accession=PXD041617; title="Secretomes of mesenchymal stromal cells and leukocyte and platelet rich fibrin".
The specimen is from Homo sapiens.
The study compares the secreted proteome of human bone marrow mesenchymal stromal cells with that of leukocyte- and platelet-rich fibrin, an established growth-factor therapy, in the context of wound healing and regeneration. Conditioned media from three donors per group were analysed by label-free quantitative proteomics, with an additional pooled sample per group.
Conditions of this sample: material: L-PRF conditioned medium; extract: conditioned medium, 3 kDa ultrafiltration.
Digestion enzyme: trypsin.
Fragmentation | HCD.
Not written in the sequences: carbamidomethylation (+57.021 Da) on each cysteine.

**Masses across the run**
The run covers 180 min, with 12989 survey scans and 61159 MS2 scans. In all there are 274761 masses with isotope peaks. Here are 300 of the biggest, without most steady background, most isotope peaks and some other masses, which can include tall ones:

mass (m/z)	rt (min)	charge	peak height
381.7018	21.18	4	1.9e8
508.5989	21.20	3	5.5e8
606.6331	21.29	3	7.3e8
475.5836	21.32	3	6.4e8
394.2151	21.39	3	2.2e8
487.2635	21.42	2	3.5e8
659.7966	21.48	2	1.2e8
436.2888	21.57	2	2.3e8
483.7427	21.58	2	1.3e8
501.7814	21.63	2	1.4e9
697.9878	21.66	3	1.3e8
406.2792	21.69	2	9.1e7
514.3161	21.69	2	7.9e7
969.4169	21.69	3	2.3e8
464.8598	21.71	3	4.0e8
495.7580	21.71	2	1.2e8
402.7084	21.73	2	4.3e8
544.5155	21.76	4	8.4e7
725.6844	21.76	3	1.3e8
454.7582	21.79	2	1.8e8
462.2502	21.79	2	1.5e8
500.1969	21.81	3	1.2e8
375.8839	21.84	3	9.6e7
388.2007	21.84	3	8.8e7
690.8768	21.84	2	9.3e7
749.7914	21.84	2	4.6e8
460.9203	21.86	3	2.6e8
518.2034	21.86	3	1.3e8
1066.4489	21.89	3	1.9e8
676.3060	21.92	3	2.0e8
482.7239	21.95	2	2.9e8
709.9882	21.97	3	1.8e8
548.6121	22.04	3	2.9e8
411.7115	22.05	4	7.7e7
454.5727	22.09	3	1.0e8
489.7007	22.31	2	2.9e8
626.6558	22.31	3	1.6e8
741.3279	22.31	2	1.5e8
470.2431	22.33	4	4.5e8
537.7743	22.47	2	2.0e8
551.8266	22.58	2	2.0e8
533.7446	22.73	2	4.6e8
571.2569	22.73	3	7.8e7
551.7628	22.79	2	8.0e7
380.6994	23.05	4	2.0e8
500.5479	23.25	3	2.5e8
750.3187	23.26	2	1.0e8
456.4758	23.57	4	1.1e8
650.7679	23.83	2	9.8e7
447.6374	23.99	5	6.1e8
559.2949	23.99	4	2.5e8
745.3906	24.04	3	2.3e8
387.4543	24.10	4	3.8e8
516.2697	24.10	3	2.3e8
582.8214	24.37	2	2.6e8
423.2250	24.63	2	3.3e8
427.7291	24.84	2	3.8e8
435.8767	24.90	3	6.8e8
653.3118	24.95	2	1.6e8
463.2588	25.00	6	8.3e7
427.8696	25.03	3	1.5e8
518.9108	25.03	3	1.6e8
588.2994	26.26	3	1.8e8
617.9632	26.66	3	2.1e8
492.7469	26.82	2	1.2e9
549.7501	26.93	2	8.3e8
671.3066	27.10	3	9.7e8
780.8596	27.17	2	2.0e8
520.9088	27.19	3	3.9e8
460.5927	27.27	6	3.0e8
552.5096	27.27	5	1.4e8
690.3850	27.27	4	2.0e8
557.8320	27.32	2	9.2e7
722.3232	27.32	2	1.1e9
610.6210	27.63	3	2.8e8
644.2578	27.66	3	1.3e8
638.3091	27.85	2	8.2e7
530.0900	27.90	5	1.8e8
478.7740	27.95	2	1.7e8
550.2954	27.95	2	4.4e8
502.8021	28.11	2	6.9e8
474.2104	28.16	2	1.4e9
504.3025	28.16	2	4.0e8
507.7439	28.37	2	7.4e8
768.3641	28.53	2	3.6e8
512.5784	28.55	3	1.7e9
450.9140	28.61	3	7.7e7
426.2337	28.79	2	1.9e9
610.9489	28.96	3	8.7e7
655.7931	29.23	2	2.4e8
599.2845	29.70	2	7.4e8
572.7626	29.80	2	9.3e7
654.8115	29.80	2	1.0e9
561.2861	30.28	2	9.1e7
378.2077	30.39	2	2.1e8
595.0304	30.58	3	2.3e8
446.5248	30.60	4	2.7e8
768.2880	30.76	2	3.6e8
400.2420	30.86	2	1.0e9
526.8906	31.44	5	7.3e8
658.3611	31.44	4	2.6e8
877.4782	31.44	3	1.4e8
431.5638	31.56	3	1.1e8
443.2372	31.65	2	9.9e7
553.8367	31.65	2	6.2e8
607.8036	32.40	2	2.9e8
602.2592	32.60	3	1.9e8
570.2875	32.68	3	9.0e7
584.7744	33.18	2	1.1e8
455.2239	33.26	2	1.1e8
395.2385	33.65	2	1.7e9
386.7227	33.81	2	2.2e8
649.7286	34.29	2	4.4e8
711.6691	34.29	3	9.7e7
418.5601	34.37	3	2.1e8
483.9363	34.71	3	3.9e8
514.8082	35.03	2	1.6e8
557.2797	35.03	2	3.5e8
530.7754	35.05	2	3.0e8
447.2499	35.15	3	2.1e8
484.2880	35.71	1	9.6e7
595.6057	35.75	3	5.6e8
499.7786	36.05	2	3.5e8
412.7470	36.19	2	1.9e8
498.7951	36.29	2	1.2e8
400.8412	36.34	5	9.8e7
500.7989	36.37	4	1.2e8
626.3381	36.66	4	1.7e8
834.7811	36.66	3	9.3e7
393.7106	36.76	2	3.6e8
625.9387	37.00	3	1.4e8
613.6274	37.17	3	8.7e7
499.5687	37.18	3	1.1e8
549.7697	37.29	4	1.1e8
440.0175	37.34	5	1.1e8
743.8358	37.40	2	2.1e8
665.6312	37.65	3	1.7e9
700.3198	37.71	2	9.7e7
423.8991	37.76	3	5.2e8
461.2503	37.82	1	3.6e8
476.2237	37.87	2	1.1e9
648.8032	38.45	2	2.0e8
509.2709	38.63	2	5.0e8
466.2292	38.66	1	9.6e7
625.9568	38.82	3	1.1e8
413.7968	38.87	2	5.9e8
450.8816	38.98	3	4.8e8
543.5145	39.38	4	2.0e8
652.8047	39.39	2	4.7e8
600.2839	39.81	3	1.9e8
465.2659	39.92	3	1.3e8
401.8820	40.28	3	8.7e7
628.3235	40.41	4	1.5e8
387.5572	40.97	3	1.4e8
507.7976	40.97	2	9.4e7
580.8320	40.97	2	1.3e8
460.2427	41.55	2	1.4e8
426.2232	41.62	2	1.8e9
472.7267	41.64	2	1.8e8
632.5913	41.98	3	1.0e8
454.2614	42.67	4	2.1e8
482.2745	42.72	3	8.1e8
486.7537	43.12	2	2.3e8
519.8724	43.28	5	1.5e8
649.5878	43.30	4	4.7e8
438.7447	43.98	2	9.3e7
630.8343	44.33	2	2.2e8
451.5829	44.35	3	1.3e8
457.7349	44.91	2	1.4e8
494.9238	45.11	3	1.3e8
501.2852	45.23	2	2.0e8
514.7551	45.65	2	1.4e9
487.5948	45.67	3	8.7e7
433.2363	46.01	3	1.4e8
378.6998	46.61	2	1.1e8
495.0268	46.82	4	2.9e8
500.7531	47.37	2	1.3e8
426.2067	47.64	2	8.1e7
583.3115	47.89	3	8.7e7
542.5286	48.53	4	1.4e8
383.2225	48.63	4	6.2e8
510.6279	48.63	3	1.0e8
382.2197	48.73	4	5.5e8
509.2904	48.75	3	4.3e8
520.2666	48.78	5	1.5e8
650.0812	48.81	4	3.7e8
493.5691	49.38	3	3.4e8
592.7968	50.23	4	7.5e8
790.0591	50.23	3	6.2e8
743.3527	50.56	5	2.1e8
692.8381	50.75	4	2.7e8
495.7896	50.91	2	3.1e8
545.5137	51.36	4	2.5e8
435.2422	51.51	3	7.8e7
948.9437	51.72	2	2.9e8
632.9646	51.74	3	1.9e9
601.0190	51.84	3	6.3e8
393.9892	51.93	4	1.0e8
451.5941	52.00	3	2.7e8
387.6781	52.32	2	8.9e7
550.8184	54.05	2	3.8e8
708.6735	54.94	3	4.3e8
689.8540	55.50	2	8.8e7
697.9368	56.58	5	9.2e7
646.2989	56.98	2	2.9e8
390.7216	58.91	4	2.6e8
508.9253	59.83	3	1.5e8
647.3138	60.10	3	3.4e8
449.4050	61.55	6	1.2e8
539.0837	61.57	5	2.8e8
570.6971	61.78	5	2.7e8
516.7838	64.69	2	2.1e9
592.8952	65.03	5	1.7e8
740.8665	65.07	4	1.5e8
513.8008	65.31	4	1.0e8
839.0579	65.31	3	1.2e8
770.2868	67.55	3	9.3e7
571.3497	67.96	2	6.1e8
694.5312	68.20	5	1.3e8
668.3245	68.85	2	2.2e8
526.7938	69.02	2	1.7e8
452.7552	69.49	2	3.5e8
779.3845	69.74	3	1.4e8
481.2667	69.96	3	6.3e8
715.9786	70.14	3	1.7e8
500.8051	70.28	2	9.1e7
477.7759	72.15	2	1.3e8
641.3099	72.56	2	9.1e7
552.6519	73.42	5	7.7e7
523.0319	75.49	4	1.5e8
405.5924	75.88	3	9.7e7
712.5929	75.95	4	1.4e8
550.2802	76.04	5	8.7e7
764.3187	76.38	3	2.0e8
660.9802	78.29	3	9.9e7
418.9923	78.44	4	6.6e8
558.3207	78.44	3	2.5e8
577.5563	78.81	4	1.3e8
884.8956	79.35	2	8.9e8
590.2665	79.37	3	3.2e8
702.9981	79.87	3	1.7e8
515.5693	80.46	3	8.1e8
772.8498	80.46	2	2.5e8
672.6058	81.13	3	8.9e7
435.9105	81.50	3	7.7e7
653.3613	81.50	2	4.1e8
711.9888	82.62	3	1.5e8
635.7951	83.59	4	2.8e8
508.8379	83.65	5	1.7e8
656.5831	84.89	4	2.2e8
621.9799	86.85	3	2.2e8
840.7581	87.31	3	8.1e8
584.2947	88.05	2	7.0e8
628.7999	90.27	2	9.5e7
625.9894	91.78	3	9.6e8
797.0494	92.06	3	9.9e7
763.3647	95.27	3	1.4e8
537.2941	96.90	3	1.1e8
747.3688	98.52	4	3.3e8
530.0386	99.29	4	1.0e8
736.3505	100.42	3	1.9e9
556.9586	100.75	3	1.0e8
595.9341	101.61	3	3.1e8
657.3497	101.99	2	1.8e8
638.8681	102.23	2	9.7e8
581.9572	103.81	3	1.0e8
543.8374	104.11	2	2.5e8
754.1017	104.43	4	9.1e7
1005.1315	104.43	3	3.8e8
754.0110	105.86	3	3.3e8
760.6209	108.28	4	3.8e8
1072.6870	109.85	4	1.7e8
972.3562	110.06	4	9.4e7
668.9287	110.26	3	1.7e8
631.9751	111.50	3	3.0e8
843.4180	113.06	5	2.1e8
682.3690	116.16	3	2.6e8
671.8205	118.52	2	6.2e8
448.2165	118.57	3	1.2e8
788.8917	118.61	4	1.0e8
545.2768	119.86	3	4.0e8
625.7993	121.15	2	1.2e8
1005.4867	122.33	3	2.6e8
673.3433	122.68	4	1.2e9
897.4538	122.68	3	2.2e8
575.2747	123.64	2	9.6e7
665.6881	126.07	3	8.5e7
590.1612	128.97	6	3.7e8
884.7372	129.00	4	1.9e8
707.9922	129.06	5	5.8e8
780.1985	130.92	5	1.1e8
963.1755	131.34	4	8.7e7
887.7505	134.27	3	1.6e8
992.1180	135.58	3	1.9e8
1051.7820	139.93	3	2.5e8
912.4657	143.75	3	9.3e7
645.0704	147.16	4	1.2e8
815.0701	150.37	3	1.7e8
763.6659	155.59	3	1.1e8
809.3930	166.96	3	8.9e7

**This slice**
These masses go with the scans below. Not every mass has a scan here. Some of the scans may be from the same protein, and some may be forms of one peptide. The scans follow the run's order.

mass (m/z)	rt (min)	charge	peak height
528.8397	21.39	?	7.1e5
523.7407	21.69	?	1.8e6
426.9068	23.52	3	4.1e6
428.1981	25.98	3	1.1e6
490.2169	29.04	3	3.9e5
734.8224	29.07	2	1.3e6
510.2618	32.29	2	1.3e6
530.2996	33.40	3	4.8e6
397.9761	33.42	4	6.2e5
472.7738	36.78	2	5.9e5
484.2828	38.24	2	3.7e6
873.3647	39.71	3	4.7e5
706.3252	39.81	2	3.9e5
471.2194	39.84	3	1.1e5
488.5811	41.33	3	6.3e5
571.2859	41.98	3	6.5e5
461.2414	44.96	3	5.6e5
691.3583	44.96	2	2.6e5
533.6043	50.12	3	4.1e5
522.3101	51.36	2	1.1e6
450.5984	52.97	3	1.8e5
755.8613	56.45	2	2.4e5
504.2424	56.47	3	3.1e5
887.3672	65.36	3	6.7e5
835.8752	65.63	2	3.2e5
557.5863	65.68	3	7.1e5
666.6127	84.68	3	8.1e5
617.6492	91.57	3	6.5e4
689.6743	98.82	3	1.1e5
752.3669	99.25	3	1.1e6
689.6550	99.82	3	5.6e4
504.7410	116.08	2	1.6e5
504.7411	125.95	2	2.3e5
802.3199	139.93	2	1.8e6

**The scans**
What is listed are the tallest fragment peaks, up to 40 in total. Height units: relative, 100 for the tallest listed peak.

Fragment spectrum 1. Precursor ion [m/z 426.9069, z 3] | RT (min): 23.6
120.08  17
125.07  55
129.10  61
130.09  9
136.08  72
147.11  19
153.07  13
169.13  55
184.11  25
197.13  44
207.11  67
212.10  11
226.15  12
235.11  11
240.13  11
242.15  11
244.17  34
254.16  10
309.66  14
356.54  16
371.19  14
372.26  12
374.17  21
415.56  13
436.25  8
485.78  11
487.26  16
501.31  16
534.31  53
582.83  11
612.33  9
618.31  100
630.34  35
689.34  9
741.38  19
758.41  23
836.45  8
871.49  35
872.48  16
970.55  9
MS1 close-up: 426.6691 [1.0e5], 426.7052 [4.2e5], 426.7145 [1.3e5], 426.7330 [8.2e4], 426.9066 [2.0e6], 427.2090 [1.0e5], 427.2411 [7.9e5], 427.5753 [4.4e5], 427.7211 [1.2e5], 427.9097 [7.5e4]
Interpreted peaks: 129.10 (y1-H2O), 130.09 (y1-NH3), 147.11 (y1), 184.11 (a2), 212.10 (b2), 226.15 (y2-H2O), 242.15 (y4-H2O++), 244.17 (y2), 356.54 (y9+++), 371.19 (y6-NH3++), 372.26 (y3), 436.25 (y7++), 485.78 (y8++), 501.31 (y4), 534.31 (y9++), 582.83 (y10++), 612.33 (y5-H2O), 630.34 (y5), 741.38 (y6-NH3), 758.41 (y6), 871.49 (y7), 970.55 (y8)
First choice: NPPVIQEEKPK, probability 99%

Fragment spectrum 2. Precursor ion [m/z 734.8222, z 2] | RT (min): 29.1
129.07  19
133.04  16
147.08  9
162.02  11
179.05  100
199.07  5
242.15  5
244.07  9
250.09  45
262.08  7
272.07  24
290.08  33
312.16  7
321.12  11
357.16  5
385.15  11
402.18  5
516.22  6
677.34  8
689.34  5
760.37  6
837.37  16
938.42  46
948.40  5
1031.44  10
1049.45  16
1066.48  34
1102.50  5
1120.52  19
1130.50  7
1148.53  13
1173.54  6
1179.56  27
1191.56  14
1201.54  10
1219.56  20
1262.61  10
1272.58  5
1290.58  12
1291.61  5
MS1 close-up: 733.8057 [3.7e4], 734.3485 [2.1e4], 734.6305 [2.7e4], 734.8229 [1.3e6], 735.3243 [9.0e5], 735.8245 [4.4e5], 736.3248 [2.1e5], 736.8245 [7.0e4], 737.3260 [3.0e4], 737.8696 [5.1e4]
Interpreted peaks: 133.04 (immonium C(cam)), 179.05 (y1), 242.15 (LQ internal), 250.09 (y2), 262.08 (a2), 272.07 (b2-H2O), 290.08 (b2), 321.12 (y3), 385.15 (b3-H2O), 402.18 (y4-H2O), 516.22 (b8-H2O++), 677.34 (y6), 837.37 (y7), 938.42 (y8), 948.40 (b7), 1031.44 (b8-H2O), 1049.45 (b8), 1066.48 (y9), 1120.52 (a9), 1130.50 (b9-H2O), 1148.53 (b9), 1179.56 (y10), 1191.56 (a10), 1201.54 (b10-H2O), 1219.56 (b10), 1272.58 (b11-H2O), 1290.58 (b11)
First choice: ECLQTCRTVAAC, probability 99%

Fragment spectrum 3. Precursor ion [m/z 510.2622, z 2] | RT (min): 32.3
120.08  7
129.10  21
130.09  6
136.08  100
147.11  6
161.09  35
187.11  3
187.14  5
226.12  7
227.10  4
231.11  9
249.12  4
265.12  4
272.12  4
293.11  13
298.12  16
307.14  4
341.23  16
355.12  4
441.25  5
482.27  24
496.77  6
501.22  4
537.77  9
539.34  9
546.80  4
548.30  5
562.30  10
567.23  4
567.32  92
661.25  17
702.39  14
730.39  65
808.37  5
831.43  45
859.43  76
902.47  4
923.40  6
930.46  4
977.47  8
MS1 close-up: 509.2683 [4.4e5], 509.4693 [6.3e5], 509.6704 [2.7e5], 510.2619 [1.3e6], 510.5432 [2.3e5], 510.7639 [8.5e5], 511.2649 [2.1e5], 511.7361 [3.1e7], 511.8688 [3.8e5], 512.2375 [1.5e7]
Interpreted peaks: 136.08 (immonium Y), 161.09 (y2), 227.10 (PE internal), 265.12 (EY-CO internal), 272.12 (y3-H2O), 293.11 (EY internal), 341.23 (b3), 567.32 (b5), 702.39 (a6), 730.39 (b6), 831.43 (a7), 859.43 (b7), 902.47 (a8), 930.46 (b8)
First choice: RLAPEYEAA, probability 99%

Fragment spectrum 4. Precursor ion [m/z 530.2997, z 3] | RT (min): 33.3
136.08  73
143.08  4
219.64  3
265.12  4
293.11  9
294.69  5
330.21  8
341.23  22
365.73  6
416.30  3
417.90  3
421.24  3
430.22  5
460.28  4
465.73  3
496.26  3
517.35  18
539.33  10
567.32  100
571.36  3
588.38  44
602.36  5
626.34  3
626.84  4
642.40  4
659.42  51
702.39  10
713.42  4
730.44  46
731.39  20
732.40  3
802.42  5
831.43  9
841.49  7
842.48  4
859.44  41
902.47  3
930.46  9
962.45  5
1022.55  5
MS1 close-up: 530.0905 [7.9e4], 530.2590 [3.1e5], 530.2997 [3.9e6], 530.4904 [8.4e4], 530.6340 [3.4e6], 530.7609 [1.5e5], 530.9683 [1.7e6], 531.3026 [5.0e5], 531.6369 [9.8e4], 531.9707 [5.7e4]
Against scan 3, this peptide measures about 569.37 Da heavier. Recurring here: scan 3's b3, b5, b7 and b8.
Interpreted peaks: 136.08 (immonium Y), 143.08 (AA internal), 219.64 (b4++), 265.12 (EY-CO internal), 293.11 (EY internal), 294.69 (y5++), 330.21 (y6++), 341.23 (b3), 365.73 (y7++), 416.30 (y3), 421.24 (y8-H2O++), 430.22 (b7++), 465.73 (b8++), 517.35 (y4), 539.33 (a5), 567.32 (b5), 571.36 (y5-NH3), 588.38 (y5), 642.40 (y6-NH3), 659.42 (y6), 713.42 (y7-NH3), 831.43 (a7), 841.49 (y8-H2O), 842.48 (y8-NH3), 859.44 (b7), 902.47 (a8), 930.46 (b8), 1022.55 (y9)
First choice: RLAPEYEAAATRLK, probability 99%

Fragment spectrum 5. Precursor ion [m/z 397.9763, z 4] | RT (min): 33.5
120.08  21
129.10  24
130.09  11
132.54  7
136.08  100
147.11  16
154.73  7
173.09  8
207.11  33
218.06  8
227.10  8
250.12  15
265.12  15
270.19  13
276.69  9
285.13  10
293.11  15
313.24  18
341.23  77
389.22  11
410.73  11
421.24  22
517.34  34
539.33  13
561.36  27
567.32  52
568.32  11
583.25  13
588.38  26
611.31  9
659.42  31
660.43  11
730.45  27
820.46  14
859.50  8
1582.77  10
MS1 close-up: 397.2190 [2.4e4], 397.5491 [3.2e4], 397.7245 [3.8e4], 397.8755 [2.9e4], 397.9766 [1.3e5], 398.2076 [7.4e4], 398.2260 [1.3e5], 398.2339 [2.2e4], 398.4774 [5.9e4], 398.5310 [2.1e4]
Same neutral mass as scan 4, in a different charge state and at about the same time. Shared peaks include scan 4's b3, b5, y4, y5 and y6.
Interpreted peaks: 129.10 (y1-H2O), 130.09 (y1-NH3), 136.08 (immonium Y), 147.11 (y1), 173.09 (AT internal), 227.10 (PE internal), 265.12 (EY-CO internal), 270.19 (b2), 293.11 (EY internal), 313.24 (a3), 341.23 (b3), 421.24 (y8-H2O++), 517.34 (y4), 539.33 (a5), 567.32 (b5), 588.38 (y5), 659.42 (y6), 730.45 (y7), 859.50 (y8)
First choice: RLAPEYEAAATRLK, probability 99%

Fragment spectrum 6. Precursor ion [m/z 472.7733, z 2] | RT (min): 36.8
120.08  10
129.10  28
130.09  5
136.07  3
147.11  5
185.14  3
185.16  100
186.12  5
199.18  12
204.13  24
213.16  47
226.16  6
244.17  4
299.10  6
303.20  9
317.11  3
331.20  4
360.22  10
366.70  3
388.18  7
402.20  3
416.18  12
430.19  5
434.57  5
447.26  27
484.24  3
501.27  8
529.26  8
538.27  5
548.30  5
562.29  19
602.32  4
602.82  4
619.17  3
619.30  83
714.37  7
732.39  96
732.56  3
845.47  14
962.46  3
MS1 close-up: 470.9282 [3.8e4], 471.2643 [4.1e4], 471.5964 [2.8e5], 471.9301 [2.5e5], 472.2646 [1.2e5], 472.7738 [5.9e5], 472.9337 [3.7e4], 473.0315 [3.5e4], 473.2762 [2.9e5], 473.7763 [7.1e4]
Interpreted peaks: 129.10 (y1-H2O), 130.09 (y1-NH3), 147.11 (y1), 185.16 (a2), 186.12 (y2-H2O), 204.13 (y2), 213.16 (b2), 303.20 (y3), 317.11 (GDSG internal), 360.22 (y4), 366.70 (y8++), 447.26 (y5), 619.30 (y7), 714.37 (y8-H2O), 732.39 (y8), 845.47 (y9)
First choice: VLIGDSGVGK, probability 99%

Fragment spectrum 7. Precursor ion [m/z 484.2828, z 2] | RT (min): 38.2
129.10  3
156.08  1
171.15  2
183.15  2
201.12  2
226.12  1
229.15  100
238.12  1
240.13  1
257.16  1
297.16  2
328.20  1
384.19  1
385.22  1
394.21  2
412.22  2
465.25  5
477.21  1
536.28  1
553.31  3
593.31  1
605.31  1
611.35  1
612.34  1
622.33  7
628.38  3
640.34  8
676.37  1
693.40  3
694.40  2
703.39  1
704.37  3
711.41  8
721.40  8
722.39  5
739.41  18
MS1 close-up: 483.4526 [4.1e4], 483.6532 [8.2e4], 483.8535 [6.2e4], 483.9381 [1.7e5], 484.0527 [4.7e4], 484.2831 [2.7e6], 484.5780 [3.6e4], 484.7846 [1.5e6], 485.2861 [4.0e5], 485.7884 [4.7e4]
Interpreted peaks: 226.12 (AGP internal), 229.15 (y2), 240.13 (b2-NH3), 257.16 (b2), 297.16 (AGPA internal), 328.20 (b3), 385.22 (b4), 465.25 (b5-NH3), 553.31 (b6), 612.34 (a7), 622.33 (b7-H2O), 640.34 (b7), 711.41 (a8), 721.40 (b8-H2O), 739.41 (b8)
First choice: KQAGPASVPL, probability 99%

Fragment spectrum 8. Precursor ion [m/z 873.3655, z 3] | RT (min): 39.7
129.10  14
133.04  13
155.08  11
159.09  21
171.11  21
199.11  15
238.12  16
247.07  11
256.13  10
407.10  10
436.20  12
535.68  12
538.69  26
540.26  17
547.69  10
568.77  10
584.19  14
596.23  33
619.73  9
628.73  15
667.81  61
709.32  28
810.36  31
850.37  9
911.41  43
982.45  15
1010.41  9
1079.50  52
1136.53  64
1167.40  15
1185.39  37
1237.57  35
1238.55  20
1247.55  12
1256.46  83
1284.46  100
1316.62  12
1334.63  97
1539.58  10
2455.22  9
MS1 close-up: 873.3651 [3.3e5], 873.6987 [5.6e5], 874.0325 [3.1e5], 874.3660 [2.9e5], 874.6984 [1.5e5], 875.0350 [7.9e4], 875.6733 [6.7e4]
Interpreted peaks: 129.10 (y1-H2O), 133.04 (immonium C(cam)), 155.08 (GP internal), 171.11 (PT-CO internal), 199.11 (PT internal), 238.12 (PTG-H2O internal), 247.07 (b2), 256.13 (PTG internal), 407.10 (b3), 436.20 (y4), 540.26 (y10++), 568.77 (y11++), 584.19 (b10-H2O++), 596.23 (y5), 667.81 (y13++), 709.32 (y6), 810.36 (y7), 911.41 (y8), 982.45 (y9), 1079.50 (y10), 1136.53 (y11), 1185.39 (b10), 1237.57 (y12), 1256.46 (a11), 1284.46 (b11), 1316.62 (y13-H2O), 1334.63 (y13), 1539.58 (b14)
First choice: MDCCASRGCSVPTGPATTICSSDK, probability 99%

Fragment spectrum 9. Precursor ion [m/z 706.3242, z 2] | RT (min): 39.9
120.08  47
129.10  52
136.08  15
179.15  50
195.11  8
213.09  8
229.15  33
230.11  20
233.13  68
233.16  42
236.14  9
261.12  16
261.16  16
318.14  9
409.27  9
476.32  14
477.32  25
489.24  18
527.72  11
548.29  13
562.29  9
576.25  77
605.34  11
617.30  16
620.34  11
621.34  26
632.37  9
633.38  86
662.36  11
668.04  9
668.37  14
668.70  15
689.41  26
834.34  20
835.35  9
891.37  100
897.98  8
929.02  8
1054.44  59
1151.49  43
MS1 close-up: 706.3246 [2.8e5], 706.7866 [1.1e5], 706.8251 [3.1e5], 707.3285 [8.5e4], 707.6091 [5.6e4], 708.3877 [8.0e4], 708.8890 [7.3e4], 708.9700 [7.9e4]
Interpreted peaks: 120.08 (immonium F), 129.10 (y1-H2O), 136.08 (immonium Y), 233.13 (PY-CO internal), 233.16 (a2), 261.12 (PY internal), 261.16 (b2), 318.14 (PYG internal), 489.24 (y5), 527.72 (y10++), 576.25 (y11++), 617.30 (y6), 891.37 (y9), 1054.44 (y10), 1151.49 (b11)
First choice: LFPYGGCQGNGNK, probability 99%

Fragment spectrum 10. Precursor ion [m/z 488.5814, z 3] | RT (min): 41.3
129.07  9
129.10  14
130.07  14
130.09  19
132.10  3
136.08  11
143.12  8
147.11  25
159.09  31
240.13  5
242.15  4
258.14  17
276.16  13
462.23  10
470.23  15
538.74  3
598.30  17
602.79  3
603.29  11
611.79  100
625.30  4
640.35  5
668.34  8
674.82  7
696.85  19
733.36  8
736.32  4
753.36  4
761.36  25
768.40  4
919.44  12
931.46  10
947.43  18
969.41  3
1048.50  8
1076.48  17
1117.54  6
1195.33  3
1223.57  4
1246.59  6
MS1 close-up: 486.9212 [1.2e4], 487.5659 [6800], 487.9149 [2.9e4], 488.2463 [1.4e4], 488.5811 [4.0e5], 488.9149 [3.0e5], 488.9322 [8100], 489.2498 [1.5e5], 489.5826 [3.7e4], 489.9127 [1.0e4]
Interpreted peaks: 129.07 (b2), 129.10 (y1-H2O), 130.07 (y2-NH3++), 130.09 (y1-NH3), 136.08 (immonium Y), 147.11 (y1), 159.09 (immonium W), 242.15 (b3), 258.14 (y2-H2O), 276.16 (y2), 462.23 (y3), 470.23 (PRTD internal), 598.30 (PRTDQ internal), 602.79 (y9-H2O++), 603.29 (y9-NH3++), 611.79 (y9++), 625.30 (y4), 668.34 (y10++), 696.85 (y11++), 736.32 (y5-NH3), 753.36 (y5), 761.36 (PRTDQY internal)
First choice: AGIPRTDQYWEK, probability 99%

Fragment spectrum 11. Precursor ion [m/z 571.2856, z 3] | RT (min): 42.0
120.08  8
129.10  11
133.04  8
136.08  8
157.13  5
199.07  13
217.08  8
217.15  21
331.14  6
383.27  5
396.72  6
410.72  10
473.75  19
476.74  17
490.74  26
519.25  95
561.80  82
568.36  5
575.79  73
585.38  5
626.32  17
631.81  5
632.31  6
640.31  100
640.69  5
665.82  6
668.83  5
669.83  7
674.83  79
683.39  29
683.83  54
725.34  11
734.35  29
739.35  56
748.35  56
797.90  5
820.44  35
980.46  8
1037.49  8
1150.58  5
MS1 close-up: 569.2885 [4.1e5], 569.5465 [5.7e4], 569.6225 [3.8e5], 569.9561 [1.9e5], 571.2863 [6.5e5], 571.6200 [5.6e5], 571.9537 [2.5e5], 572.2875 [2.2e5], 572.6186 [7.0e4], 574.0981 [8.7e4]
Interpreted peaks: 133.04 (immonium C(cam)), 199.07 (ES-H2O internal), 217.08 (ES internal), 217.15 (y2), 331.14 (CGI internal), 383.27 (b3), 410.72 (b7++), 490.74 (b8++), 519.25 (b9++), 568.36 (b5), 575.79 (b10++), 631.81 (b11-NH3++), 632.31 (b11-NH3++ isotope), 640.31 (b11++), 674.83 (b12-H2O++), 683.39 (b6), 683.83 (b12++), 739.35 (b13-H2O++), 748.35 (b13++), 820.44 (b7), 980.46 (b8), 1037.49 (b9), 1150.58 (b10)
First choice: ILRGQDHCGIESEVV, probability 99%

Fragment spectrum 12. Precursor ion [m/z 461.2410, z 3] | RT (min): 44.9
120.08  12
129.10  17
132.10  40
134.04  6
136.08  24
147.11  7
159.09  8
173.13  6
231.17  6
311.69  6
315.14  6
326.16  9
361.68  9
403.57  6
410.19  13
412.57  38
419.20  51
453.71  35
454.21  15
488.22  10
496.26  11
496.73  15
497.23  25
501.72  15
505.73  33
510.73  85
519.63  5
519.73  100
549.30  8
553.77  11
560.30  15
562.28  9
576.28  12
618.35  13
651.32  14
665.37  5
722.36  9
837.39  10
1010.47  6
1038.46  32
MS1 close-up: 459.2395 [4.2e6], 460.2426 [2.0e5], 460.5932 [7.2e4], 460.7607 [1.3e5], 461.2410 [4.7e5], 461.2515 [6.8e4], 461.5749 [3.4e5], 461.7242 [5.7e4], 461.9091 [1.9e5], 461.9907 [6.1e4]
Interpreted peaks: 132.10 (y1), 231.17 (y2), 326.16 (b5++), 361.68 (b6++), 410.19 (b7-H2O++), 419.20 (b7++), 453.71 (b8-H2O++), 496.26 (b4-H2O), 510.73 (b9-H2O++), 519.73 (b9++), 576.28 (b10++), 651.32 (b5), 722.36 (b6), 837.39 (b7), 1010.47 (a9), 1038.46 (b9)
First choice: ELRDHADSNIVI, probability 99%

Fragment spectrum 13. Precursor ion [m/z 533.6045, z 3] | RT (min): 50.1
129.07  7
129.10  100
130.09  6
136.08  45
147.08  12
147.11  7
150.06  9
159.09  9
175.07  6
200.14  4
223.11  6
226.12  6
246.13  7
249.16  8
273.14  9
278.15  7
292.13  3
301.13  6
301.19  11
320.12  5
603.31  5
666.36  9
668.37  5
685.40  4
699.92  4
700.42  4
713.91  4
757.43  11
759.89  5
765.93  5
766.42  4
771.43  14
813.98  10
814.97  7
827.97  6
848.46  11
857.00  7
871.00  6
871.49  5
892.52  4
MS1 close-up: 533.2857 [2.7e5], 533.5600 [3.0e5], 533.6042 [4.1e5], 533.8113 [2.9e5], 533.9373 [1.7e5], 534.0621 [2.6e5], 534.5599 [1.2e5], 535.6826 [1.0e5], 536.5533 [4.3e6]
Interpreted peaks: 129.10 (y1-H2O), 130.09 (y1-NH3), 136.08 (immonium Y), 147.08 (a2), 147.11 (y1), 159.09 (immonium W), 175.07 (b2), 301.19 (y3), 320.12 (b3-H2O), 668.37 (y6-NH3), 685.40 (y6), 848.46 (y7)
First choice: SSYLNWYQQKPGK, probability 90%

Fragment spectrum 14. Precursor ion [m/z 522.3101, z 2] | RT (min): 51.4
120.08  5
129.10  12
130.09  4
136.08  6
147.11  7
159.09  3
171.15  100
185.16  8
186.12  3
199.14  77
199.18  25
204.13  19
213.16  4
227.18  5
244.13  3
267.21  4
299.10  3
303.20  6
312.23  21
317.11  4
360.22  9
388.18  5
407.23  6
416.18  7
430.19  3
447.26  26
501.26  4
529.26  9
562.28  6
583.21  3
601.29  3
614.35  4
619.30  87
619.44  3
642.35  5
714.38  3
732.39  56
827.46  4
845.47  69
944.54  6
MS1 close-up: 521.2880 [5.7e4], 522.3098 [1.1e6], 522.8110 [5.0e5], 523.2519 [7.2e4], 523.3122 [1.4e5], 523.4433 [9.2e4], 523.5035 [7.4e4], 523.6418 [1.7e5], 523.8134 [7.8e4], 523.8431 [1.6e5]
Relative to scan 6, this peptide measures about 99.07 Da heavier. Recurring here: scan 6's y1, y2, y3, y4, y5, y7, y8 and y9. Shifted by that mass: scan 6's b2 to 312.23 (b3 here).
Interpreted peaks: 129.10 (y1-H2O), 130.09 (y1-NH3), 147.11 (y1), 171.15 (a2), 185.16 (VL-CO internal), 186.12 (y2-H2O), 199.14 (b2), 199.18 (LI-CO internal), 204.13 (y2), 213.16 (VL internal), 227.18 (LI internal), 244.13 (SGV internal), 303.20 (y3), 312.23 (b3), 317.11 (GDSG internal), 360.22 (y4), 447.26 (y5), 562.28 (y6), 601.29 (y7-H2O), 619.30 (y7), 714.38 (y8-H2O), 732.39 (y8), 827.46 (y9-H2O), 845.47 (y9), 944.54 (y10)
First choice: VVLIGDSGVGK, probability 99%

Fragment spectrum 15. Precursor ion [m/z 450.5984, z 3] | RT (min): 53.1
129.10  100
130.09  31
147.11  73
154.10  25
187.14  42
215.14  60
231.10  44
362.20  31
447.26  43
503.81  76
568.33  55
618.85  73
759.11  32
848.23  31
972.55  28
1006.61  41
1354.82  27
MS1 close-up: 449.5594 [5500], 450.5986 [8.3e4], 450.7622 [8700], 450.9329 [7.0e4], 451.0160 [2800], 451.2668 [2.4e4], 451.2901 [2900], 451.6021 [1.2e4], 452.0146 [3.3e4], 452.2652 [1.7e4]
Interpreted peaks: 129.10 (y1-H2O), 130.09 (y1-NH3), 147.11 (y1), 187.14 (a2), 215.14 (b2), 231.10 (TE internal), 362.20 (y3), 447.26 (y7++), 503.81 (y8++), 568.33 (y9++), 618.85 (y10++), 1006.61 (y8)
First choice: LTEIYRIVSQK, probability 99%

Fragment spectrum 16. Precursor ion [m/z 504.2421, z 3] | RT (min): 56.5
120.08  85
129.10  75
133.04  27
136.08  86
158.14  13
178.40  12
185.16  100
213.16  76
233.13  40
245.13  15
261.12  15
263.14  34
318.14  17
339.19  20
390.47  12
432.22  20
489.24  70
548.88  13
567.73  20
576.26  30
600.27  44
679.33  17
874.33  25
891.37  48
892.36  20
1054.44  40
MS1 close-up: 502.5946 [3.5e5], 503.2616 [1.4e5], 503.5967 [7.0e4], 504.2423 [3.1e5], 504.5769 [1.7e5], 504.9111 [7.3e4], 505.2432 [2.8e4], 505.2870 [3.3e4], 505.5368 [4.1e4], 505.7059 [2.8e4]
Against scan 9, this peptide measures about 99.07 Da heavier. Shared peaks include scan 9's y5, y9, y10 and y11++.
Interpreted peaks: 120.08 (immonium F), 129.10 (y1-H2O), 133.04 (immonium C(cam)), 136.08 (immonium Y), 185.16 (a2), 213.16 (b2), 233.13 (PY-CO internal), 245.13 (FP internal), 261.12 (PY internal), 432.22 (y4), 489.24 (y5), 567.73 (y11-NH3++), 576.26 (y11++), 600.27 (y6-NH3), 874.33 (y9-NH3), 891.37 (y9), 1054.44 (y10)
First choice: VLFPYGGCQGNGNK, probability 90%

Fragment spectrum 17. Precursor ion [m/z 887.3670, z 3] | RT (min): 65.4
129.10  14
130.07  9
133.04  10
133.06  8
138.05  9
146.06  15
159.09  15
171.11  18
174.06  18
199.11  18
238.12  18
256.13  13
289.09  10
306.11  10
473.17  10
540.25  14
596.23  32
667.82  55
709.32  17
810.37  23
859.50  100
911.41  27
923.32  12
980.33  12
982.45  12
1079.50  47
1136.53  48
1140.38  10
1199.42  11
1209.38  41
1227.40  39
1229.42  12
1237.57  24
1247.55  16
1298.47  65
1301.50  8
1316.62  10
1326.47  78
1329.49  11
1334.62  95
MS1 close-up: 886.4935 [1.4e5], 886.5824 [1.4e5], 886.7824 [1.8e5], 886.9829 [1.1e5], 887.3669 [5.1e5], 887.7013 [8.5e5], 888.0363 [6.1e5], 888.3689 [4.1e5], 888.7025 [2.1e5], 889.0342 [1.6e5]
Compared with scan 8, this peptide measures about 42.00 Da heavier. Shared peaks include that scan's y8, y9, y10, y10++, y11, y12, y13 and y13++. Shifted by that mass: scan 8's b2 to 289.09, b10 to 1227.40, b11 to 1326.47.
Interpreted peaks: 129.10 (y1-H2O), 133.04 (immonium C(cam)), 146.06 (a1), 171.11 (PT-CO internal), 174.06 (b1), 199.11 (PT internal), 238.12 (PTG-H2O internal), 256.13 (PTG internal), 289.09 (b2), 540.25 (y10++), 596.23 (y5), 667.82 (y13++), 709.32 (y6), 810.37 (y7), 911.41 (y8), 923.32 (b7), 982.45 (y9), 1079.50 (y10), 1136.53 (y11), 1209.38 (b10-H2O), 1227.40 (b10), 1237.57 (y12), 1298.47 (a11), 1316.62 (y13-H2O), 1326.47 (b11), 1334.62 (y13)
First choice: [+42.0106]-MDCCASRGCSVPTGPATTICSSDK, probability 99%

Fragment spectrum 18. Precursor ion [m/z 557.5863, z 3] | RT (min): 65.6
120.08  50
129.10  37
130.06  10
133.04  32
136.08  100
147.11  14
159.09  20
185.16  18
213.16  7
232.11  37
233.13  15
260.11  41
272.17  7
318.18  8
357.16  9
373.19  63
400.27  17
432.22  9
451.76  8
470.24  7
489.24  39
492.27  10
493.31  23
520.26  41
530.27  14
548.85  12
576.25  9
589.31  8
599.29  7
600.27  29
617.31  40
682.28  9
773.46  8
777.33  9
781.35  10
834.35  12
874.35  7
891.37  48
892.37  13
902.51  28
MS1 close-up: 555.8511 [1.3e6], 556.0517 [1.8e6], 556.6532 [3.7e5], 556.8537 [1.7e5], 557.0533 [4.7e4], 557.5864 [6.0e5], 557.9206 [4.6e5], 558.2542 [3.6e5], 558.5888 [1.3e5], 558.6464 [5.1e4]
Compared with scan 16, this peptide measures about 160.03 Da heavier. The peaks in common include scan 16's y4, y5, y9 and y11++. Shifted by that mass: that scan's b2 to 373.19 (b3 here).
Interpreted peaks: 120.08 (immonium F), 129.10 (y1-H2O), 133.04 (a1), 136.08 (immonium Y), 147.11 (y1), 185.16 (VL-CO internal), 213.16 (VL internal), 232.11 (a2), 260.11 (b2), 318.18 (y3), 373.19 (b3), 432.22 (y4), 489.24 (y5), 492.27 (a4), 520.26 (b4), 576.25 (y11++), 589.31 (a5), 600.27 (y6-NH3), 617.31 (b5), 777.33 (y7), 834.35 (y8), 874.35 (y9-NH3), 891.37 (y9)
First choice: CVLFPYGGCQGNGNK, probability 99%

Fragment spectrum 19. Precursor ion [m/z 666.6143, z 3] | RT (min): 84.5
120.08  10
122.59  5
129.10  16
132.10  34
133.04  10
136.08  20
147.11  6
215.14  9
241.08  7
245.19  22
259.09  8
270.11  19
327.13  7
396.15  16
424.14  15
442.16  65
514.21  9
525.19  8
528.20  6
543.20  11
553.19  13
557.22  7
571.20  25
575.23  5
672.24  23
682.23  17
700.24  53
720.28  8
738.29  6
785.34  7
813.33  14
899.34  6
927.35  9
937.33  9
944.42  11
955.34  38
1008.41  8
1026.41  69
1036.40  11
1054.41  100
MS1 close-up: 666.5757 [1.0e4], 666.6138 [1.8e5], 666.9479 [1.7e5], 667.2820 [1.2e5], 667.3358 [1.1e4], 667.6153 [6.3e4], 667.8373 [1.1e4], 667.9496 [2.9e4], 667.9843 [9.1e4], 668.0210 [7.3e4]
Interpreted peaks: 132.10 (y1), 133.04 (immonium C(cam)), 136.08 (immonium Y), 245.19 (y2), 270.11 (PGD internal), 327.13 (PGDG internal), 442.16 (PGDGD internal), 571.20 (PGDGDE internal), 575.23 (b4), 720.28 (b5-H2O), 738.29 (b5), 927.35 (a7), 937.33 (b7-H2O), 944.42 (y9), 955.34 (b7), 1026.41 (a8), 1036.40 (b8-H2O), 1054.41 (b8)
First choice: ECREYCGVPGDGDEELL, probability 90%

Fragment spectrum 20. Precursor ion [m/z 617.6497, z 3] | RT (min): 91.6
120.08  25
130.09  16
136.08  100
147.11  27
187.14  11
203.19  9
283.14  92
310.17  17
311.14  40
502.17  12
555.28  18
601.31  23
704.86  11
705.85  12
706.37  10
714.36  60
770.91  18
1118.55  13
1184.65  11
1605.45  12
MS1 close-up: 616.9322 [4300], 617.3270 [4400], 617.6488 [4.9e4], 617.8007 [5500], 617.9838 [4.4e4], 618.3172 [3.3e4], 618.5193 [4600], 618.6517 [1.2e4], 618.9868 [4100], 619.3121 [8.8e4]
Interpreted peaks: 120.08 (immonium F), 130.09 (y1-NH3), 136.08 (immonium Y), 147.11 (y1), 283.14 (a2), 310.17 (y2), 311.14 (b2), 555.28 (y5), 601.31 (y10++), 705.85 (y12-NH3++), 714.36 (y12++), 770.91 (y13++)
First choice: YFIPEVRIYDSGTYK, probability 90%

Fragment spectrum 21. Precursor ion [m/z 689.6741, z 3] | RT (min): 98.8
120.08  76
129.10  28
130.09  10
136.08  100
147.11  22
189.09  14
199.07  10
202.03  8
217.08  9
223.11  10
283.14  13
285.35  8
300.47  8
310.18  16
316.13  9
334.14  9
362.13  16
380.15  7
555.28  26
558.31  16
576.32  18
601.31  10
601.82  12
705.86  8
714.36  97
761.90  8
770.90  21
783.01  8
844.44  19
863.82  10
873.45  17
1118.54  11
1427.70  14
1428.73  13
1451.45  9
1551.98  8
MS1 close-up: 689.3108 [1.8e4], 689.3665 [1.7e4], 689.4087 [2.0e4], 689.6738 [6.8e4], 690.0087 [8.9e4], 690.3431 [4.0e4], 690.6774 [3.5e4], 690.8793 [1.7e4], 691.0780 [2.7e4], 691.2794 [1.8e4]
Against scan 20, this peptide measures about 216.07 Da heavier. Shared peaks include scan 20's y1, y2, y5, y10++, y12++ and y13++.
Interpreted peaks: 120.08 (immonium F), 129.10 (y1-H2O), 130.09 (y1-NH3), 136.08 (immonium Y), 147.11 (y1), 189.09 (a2), 199.07 (b2-H2O), 217.08 (b2), 310.18 (y2), 362.13 (b3-H2O), 380.15 (b3), 555.28 (y5), 601.31 (y10++), 601.82 (y10++ isotope), 714.36 (y12++), 761.90 (y13-H2O++), 770.90 (y13++), 844.44 (y14++), 1427.70 (y12)
First choice: ESYFIPEVRIYDSGTYK, probability 99%

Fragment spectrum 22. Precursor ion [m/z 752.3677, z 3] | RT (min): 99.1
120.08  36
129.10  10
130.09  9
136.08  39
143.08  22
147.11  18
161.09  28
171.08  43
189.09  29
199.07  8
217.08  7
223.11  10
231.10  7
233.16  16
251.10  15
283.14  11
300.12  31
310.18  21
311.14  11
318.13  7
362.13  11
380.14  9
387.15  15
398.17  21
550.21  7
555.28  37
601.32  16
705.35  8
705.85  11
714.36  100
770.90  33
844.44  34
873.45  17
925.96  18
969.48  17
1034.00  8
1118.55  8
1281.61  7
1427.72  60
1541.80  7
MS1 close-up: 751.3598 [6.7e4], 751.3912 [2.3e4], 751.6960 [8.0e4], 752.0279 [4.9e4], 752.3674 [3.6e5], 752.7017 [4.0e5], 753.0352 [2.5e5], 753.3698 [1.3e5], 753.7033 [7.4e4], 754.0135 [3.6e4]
Against scan 21, the neutral mass is about 188.08 Da heavier. Shared peaks include scan 21's y1, y2, y5, y10++, y12, y12++, y13++ and y14++.
Interpreted peaks: 120.08 (immonium F), 129.10 (y1-H2O), 130.09 (y1-NH3), 136.08 (immonium Y), 147.11 (y1), 161.09 (a2), 171.08 (b2-H2O), 189.09 (b2), 199.07 (ES-H2O internal), 217.08 (ES internal), 223.11 (SY-CO internal), 231.10 (TE internal), 251.10 (SY internal), 283.14 (YF-CO internal), 300.12 (b3-H2O), 310.18 (y2), 311.14 (YF internal), 318.13 (b3), 362.13 (ESY-H2O internal), 380.14 (ESY internal), 387.15 (b4-H2O), 398.17 (SYF internal), 550.21 (b5-H2O), 555.28 (y5), 601.32 (y10++), 705.35 (y12-H2O++), 705.85 (y12-NH3++), 714.36 (y12++), 770.90 (y13++), 844.44 (y14++), 925.96 (y15++), 969.48 (y16++), 1034.00 (y17++), 1427.72 (y12)
First choice: STESYFIPEVRIYDSGTYK, probability 99%

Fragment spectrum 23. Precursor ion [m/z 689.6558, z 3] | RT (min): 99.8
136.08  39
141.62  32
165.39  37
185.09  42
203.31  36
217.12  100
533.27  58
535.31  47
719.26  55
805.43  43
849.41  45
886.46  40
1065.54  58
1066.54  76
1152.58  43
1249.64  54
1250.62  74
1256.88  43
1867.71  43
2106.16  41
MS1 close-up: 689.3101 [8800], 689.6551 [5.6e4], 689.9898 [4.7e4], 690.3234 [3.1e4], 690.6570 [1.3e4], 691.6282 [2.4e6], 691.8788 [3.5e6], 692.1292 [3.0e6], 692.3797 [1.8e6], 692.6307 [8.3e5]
Interpreted peaks: 136.08 (immonium Y), 185.09 (PS internal), 217.12 (y2), 533.27 (y9++), 719.26 (b7), 805.43 (y7), 1065.54 (y9), 1066.54 (y9 isotope), 1152.58 (y10), 1249.64 (y11)
First choice: MDATANDVPSPYEVRGFPT, probability 90%

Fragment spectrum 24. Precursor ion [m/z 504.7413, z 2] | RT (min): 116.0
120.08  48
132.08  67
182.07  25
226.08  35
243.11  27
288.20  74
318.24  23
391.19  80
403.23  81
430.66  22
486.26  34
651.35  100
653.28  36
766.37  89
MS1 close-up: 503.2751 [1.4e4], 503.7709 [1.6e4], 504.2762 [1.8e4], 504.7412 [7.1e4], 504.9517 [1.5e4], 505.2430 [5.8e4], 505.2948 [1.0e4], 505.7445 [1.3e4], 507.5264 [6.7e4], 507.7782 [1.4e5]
Interpreted peaks: 226.08 (b2-NH3), 243.11 (b2), 288.20 (y2), 651.35 (y5), 766.37 (y6)
First choice: NQDYEALR, probability 75%

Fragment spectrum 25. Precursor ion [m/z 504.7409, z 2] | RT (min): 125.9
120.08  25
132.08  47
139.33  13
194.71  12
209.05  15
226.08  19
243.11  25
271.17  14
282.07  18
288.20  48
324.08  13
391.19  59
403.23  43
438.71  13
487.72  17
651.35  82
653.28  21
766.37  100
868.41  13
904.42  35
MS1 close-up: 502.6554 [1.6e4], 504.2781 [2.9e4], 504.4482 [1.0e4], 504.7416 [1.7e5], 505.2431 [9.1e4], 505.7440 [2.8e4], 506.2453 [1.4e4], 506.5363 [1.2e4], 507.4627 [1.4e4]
Interpreted peaks: 226.08 (b2-NH3), 243.11 (b2), 271.17 (y2-NH3), 288.20 (y2), 438.71 (y7-H2O++), 651.35 (y5), 766.37 (y6)
First choice: NQDYEALR, probability 70%

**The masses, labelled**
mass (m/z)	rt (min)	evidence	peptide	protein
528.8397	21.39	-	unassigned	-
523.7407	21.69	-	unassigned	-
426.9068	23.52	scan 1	NPPVIQEEKPK	PDIA3
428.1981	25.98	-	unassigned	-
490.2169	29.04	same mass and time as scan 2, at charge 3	ECLQTCRTVAAC	AMBP
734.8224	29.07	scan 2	ECLQTCRTVAAC	AMBP
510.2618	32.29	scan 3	RLAPEYEAA	PDIA3
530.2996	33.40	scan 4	RLAPEYEAAATRLK	PDIA3
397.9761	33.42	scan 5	RLAPEYEAAATRLK	PDIA3
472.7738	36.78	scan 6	VLIGDSGVGK	RAB11B (or a close relative)
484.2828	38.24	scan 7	KQAGPASVPL	PDIA3
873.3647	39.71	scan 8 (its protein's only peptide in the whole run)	MDCCASRGCSVPTGPATTICSSDK	KRTAP3-3 (or a close relative), a contaminant (rests on one peptide)
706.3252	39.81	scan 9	LFPYGGCQGNGNK	AMBP
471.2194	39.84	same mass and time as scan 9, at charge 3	LFPYGGCQGNGNK	AMBP
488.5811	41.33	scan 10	AGIPRTDQYWEK	CTSB
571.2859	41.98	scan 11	ILRGQDHCGIESEVV	CTSB
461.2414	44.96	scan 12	ELRDHADSNIVI	RAB11B (or a close relative)
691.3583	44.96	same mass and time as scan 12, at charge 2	ELRDHADSNIVI	RAB11B (or a close relative)
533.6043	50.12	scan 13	SSYLNWYQQKPGK	IGKV1-39
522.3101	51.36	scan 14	VVLIGDSGVGK	RAB11B (or a close relative)
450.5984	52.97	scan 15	LTEIYRIVSQK	RAB11B (or a close relative)
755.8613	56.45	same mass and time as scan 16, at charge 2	VLFPYGGCQGNGNK	AMBP
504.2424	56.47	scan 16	VLFPYGGCQGNGNK	AMBP
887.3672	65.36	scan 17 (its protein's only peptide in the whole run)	[+42.0106]-MDCCASRGCSVPTGPATTICSSDK	KRTAP3-3 (or a close relative), a contaminant (rests on one peptide)
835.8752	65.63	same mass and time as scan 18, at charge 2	CVLFPYGGCQGNGNK	AMBP
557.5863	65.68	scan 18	CVLFPYGGCQGNGNK	AMBP
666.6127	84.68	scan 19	ECREYCGVPGDGDEELL	AMBP
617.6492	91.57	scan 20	YFIPEVRIYDSGTYK	PECAM1
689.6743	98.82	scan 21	ESYFIPEVRIYDSGTYK	PECAM1
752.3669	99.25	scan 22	STESYFIPEVRIYDSGTYK	PECAM1
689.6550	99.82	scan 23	MDATANDVPSPYEVRGFPT	PDIA3
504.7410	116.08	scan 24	NQDYEALR (uncertain)	CAPN2, if the peptide is right
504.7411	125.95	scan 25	NQDYEALR (uncertain)	CAPN2, if the peptide is right
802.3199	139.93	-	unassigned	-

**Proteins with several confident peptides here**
- Scans 1, 3, 4, 5, 7 and 23: 5 peptides of Protein disulfide-isomerase A3 (PDIA3, P30101). These scans cover residues 62-75, 130-139, 434-452 and 486-496 of its 505 residues.
- Scans 2, 9, 16, 18 and 19: 5 peptides of Protein AMBP (AMBP, P02760). These scans cover residues 276-287, 312-326 and 332-348 of its 352 residues.
- Scans 6, 12, 14 and 15: 4 peptides of Ras-related protein Rab-11B (RAB11B, Q15907). These scans cover residues 14-24, 108-119 and 169-179 of its 218 residues. Each could also come from a close relative.
- Scans 10 and 11: 2 peptides of Cathepsin B (CTSB, P07858). These scans cover residues 312-338 of its 339 residues.
- Scans 20, 21 and 22: 3 peptides of Platelet endothelial cell adhesion molecule (PECAM1, P16284). These scans cover residues 90-108 of its 738 residues.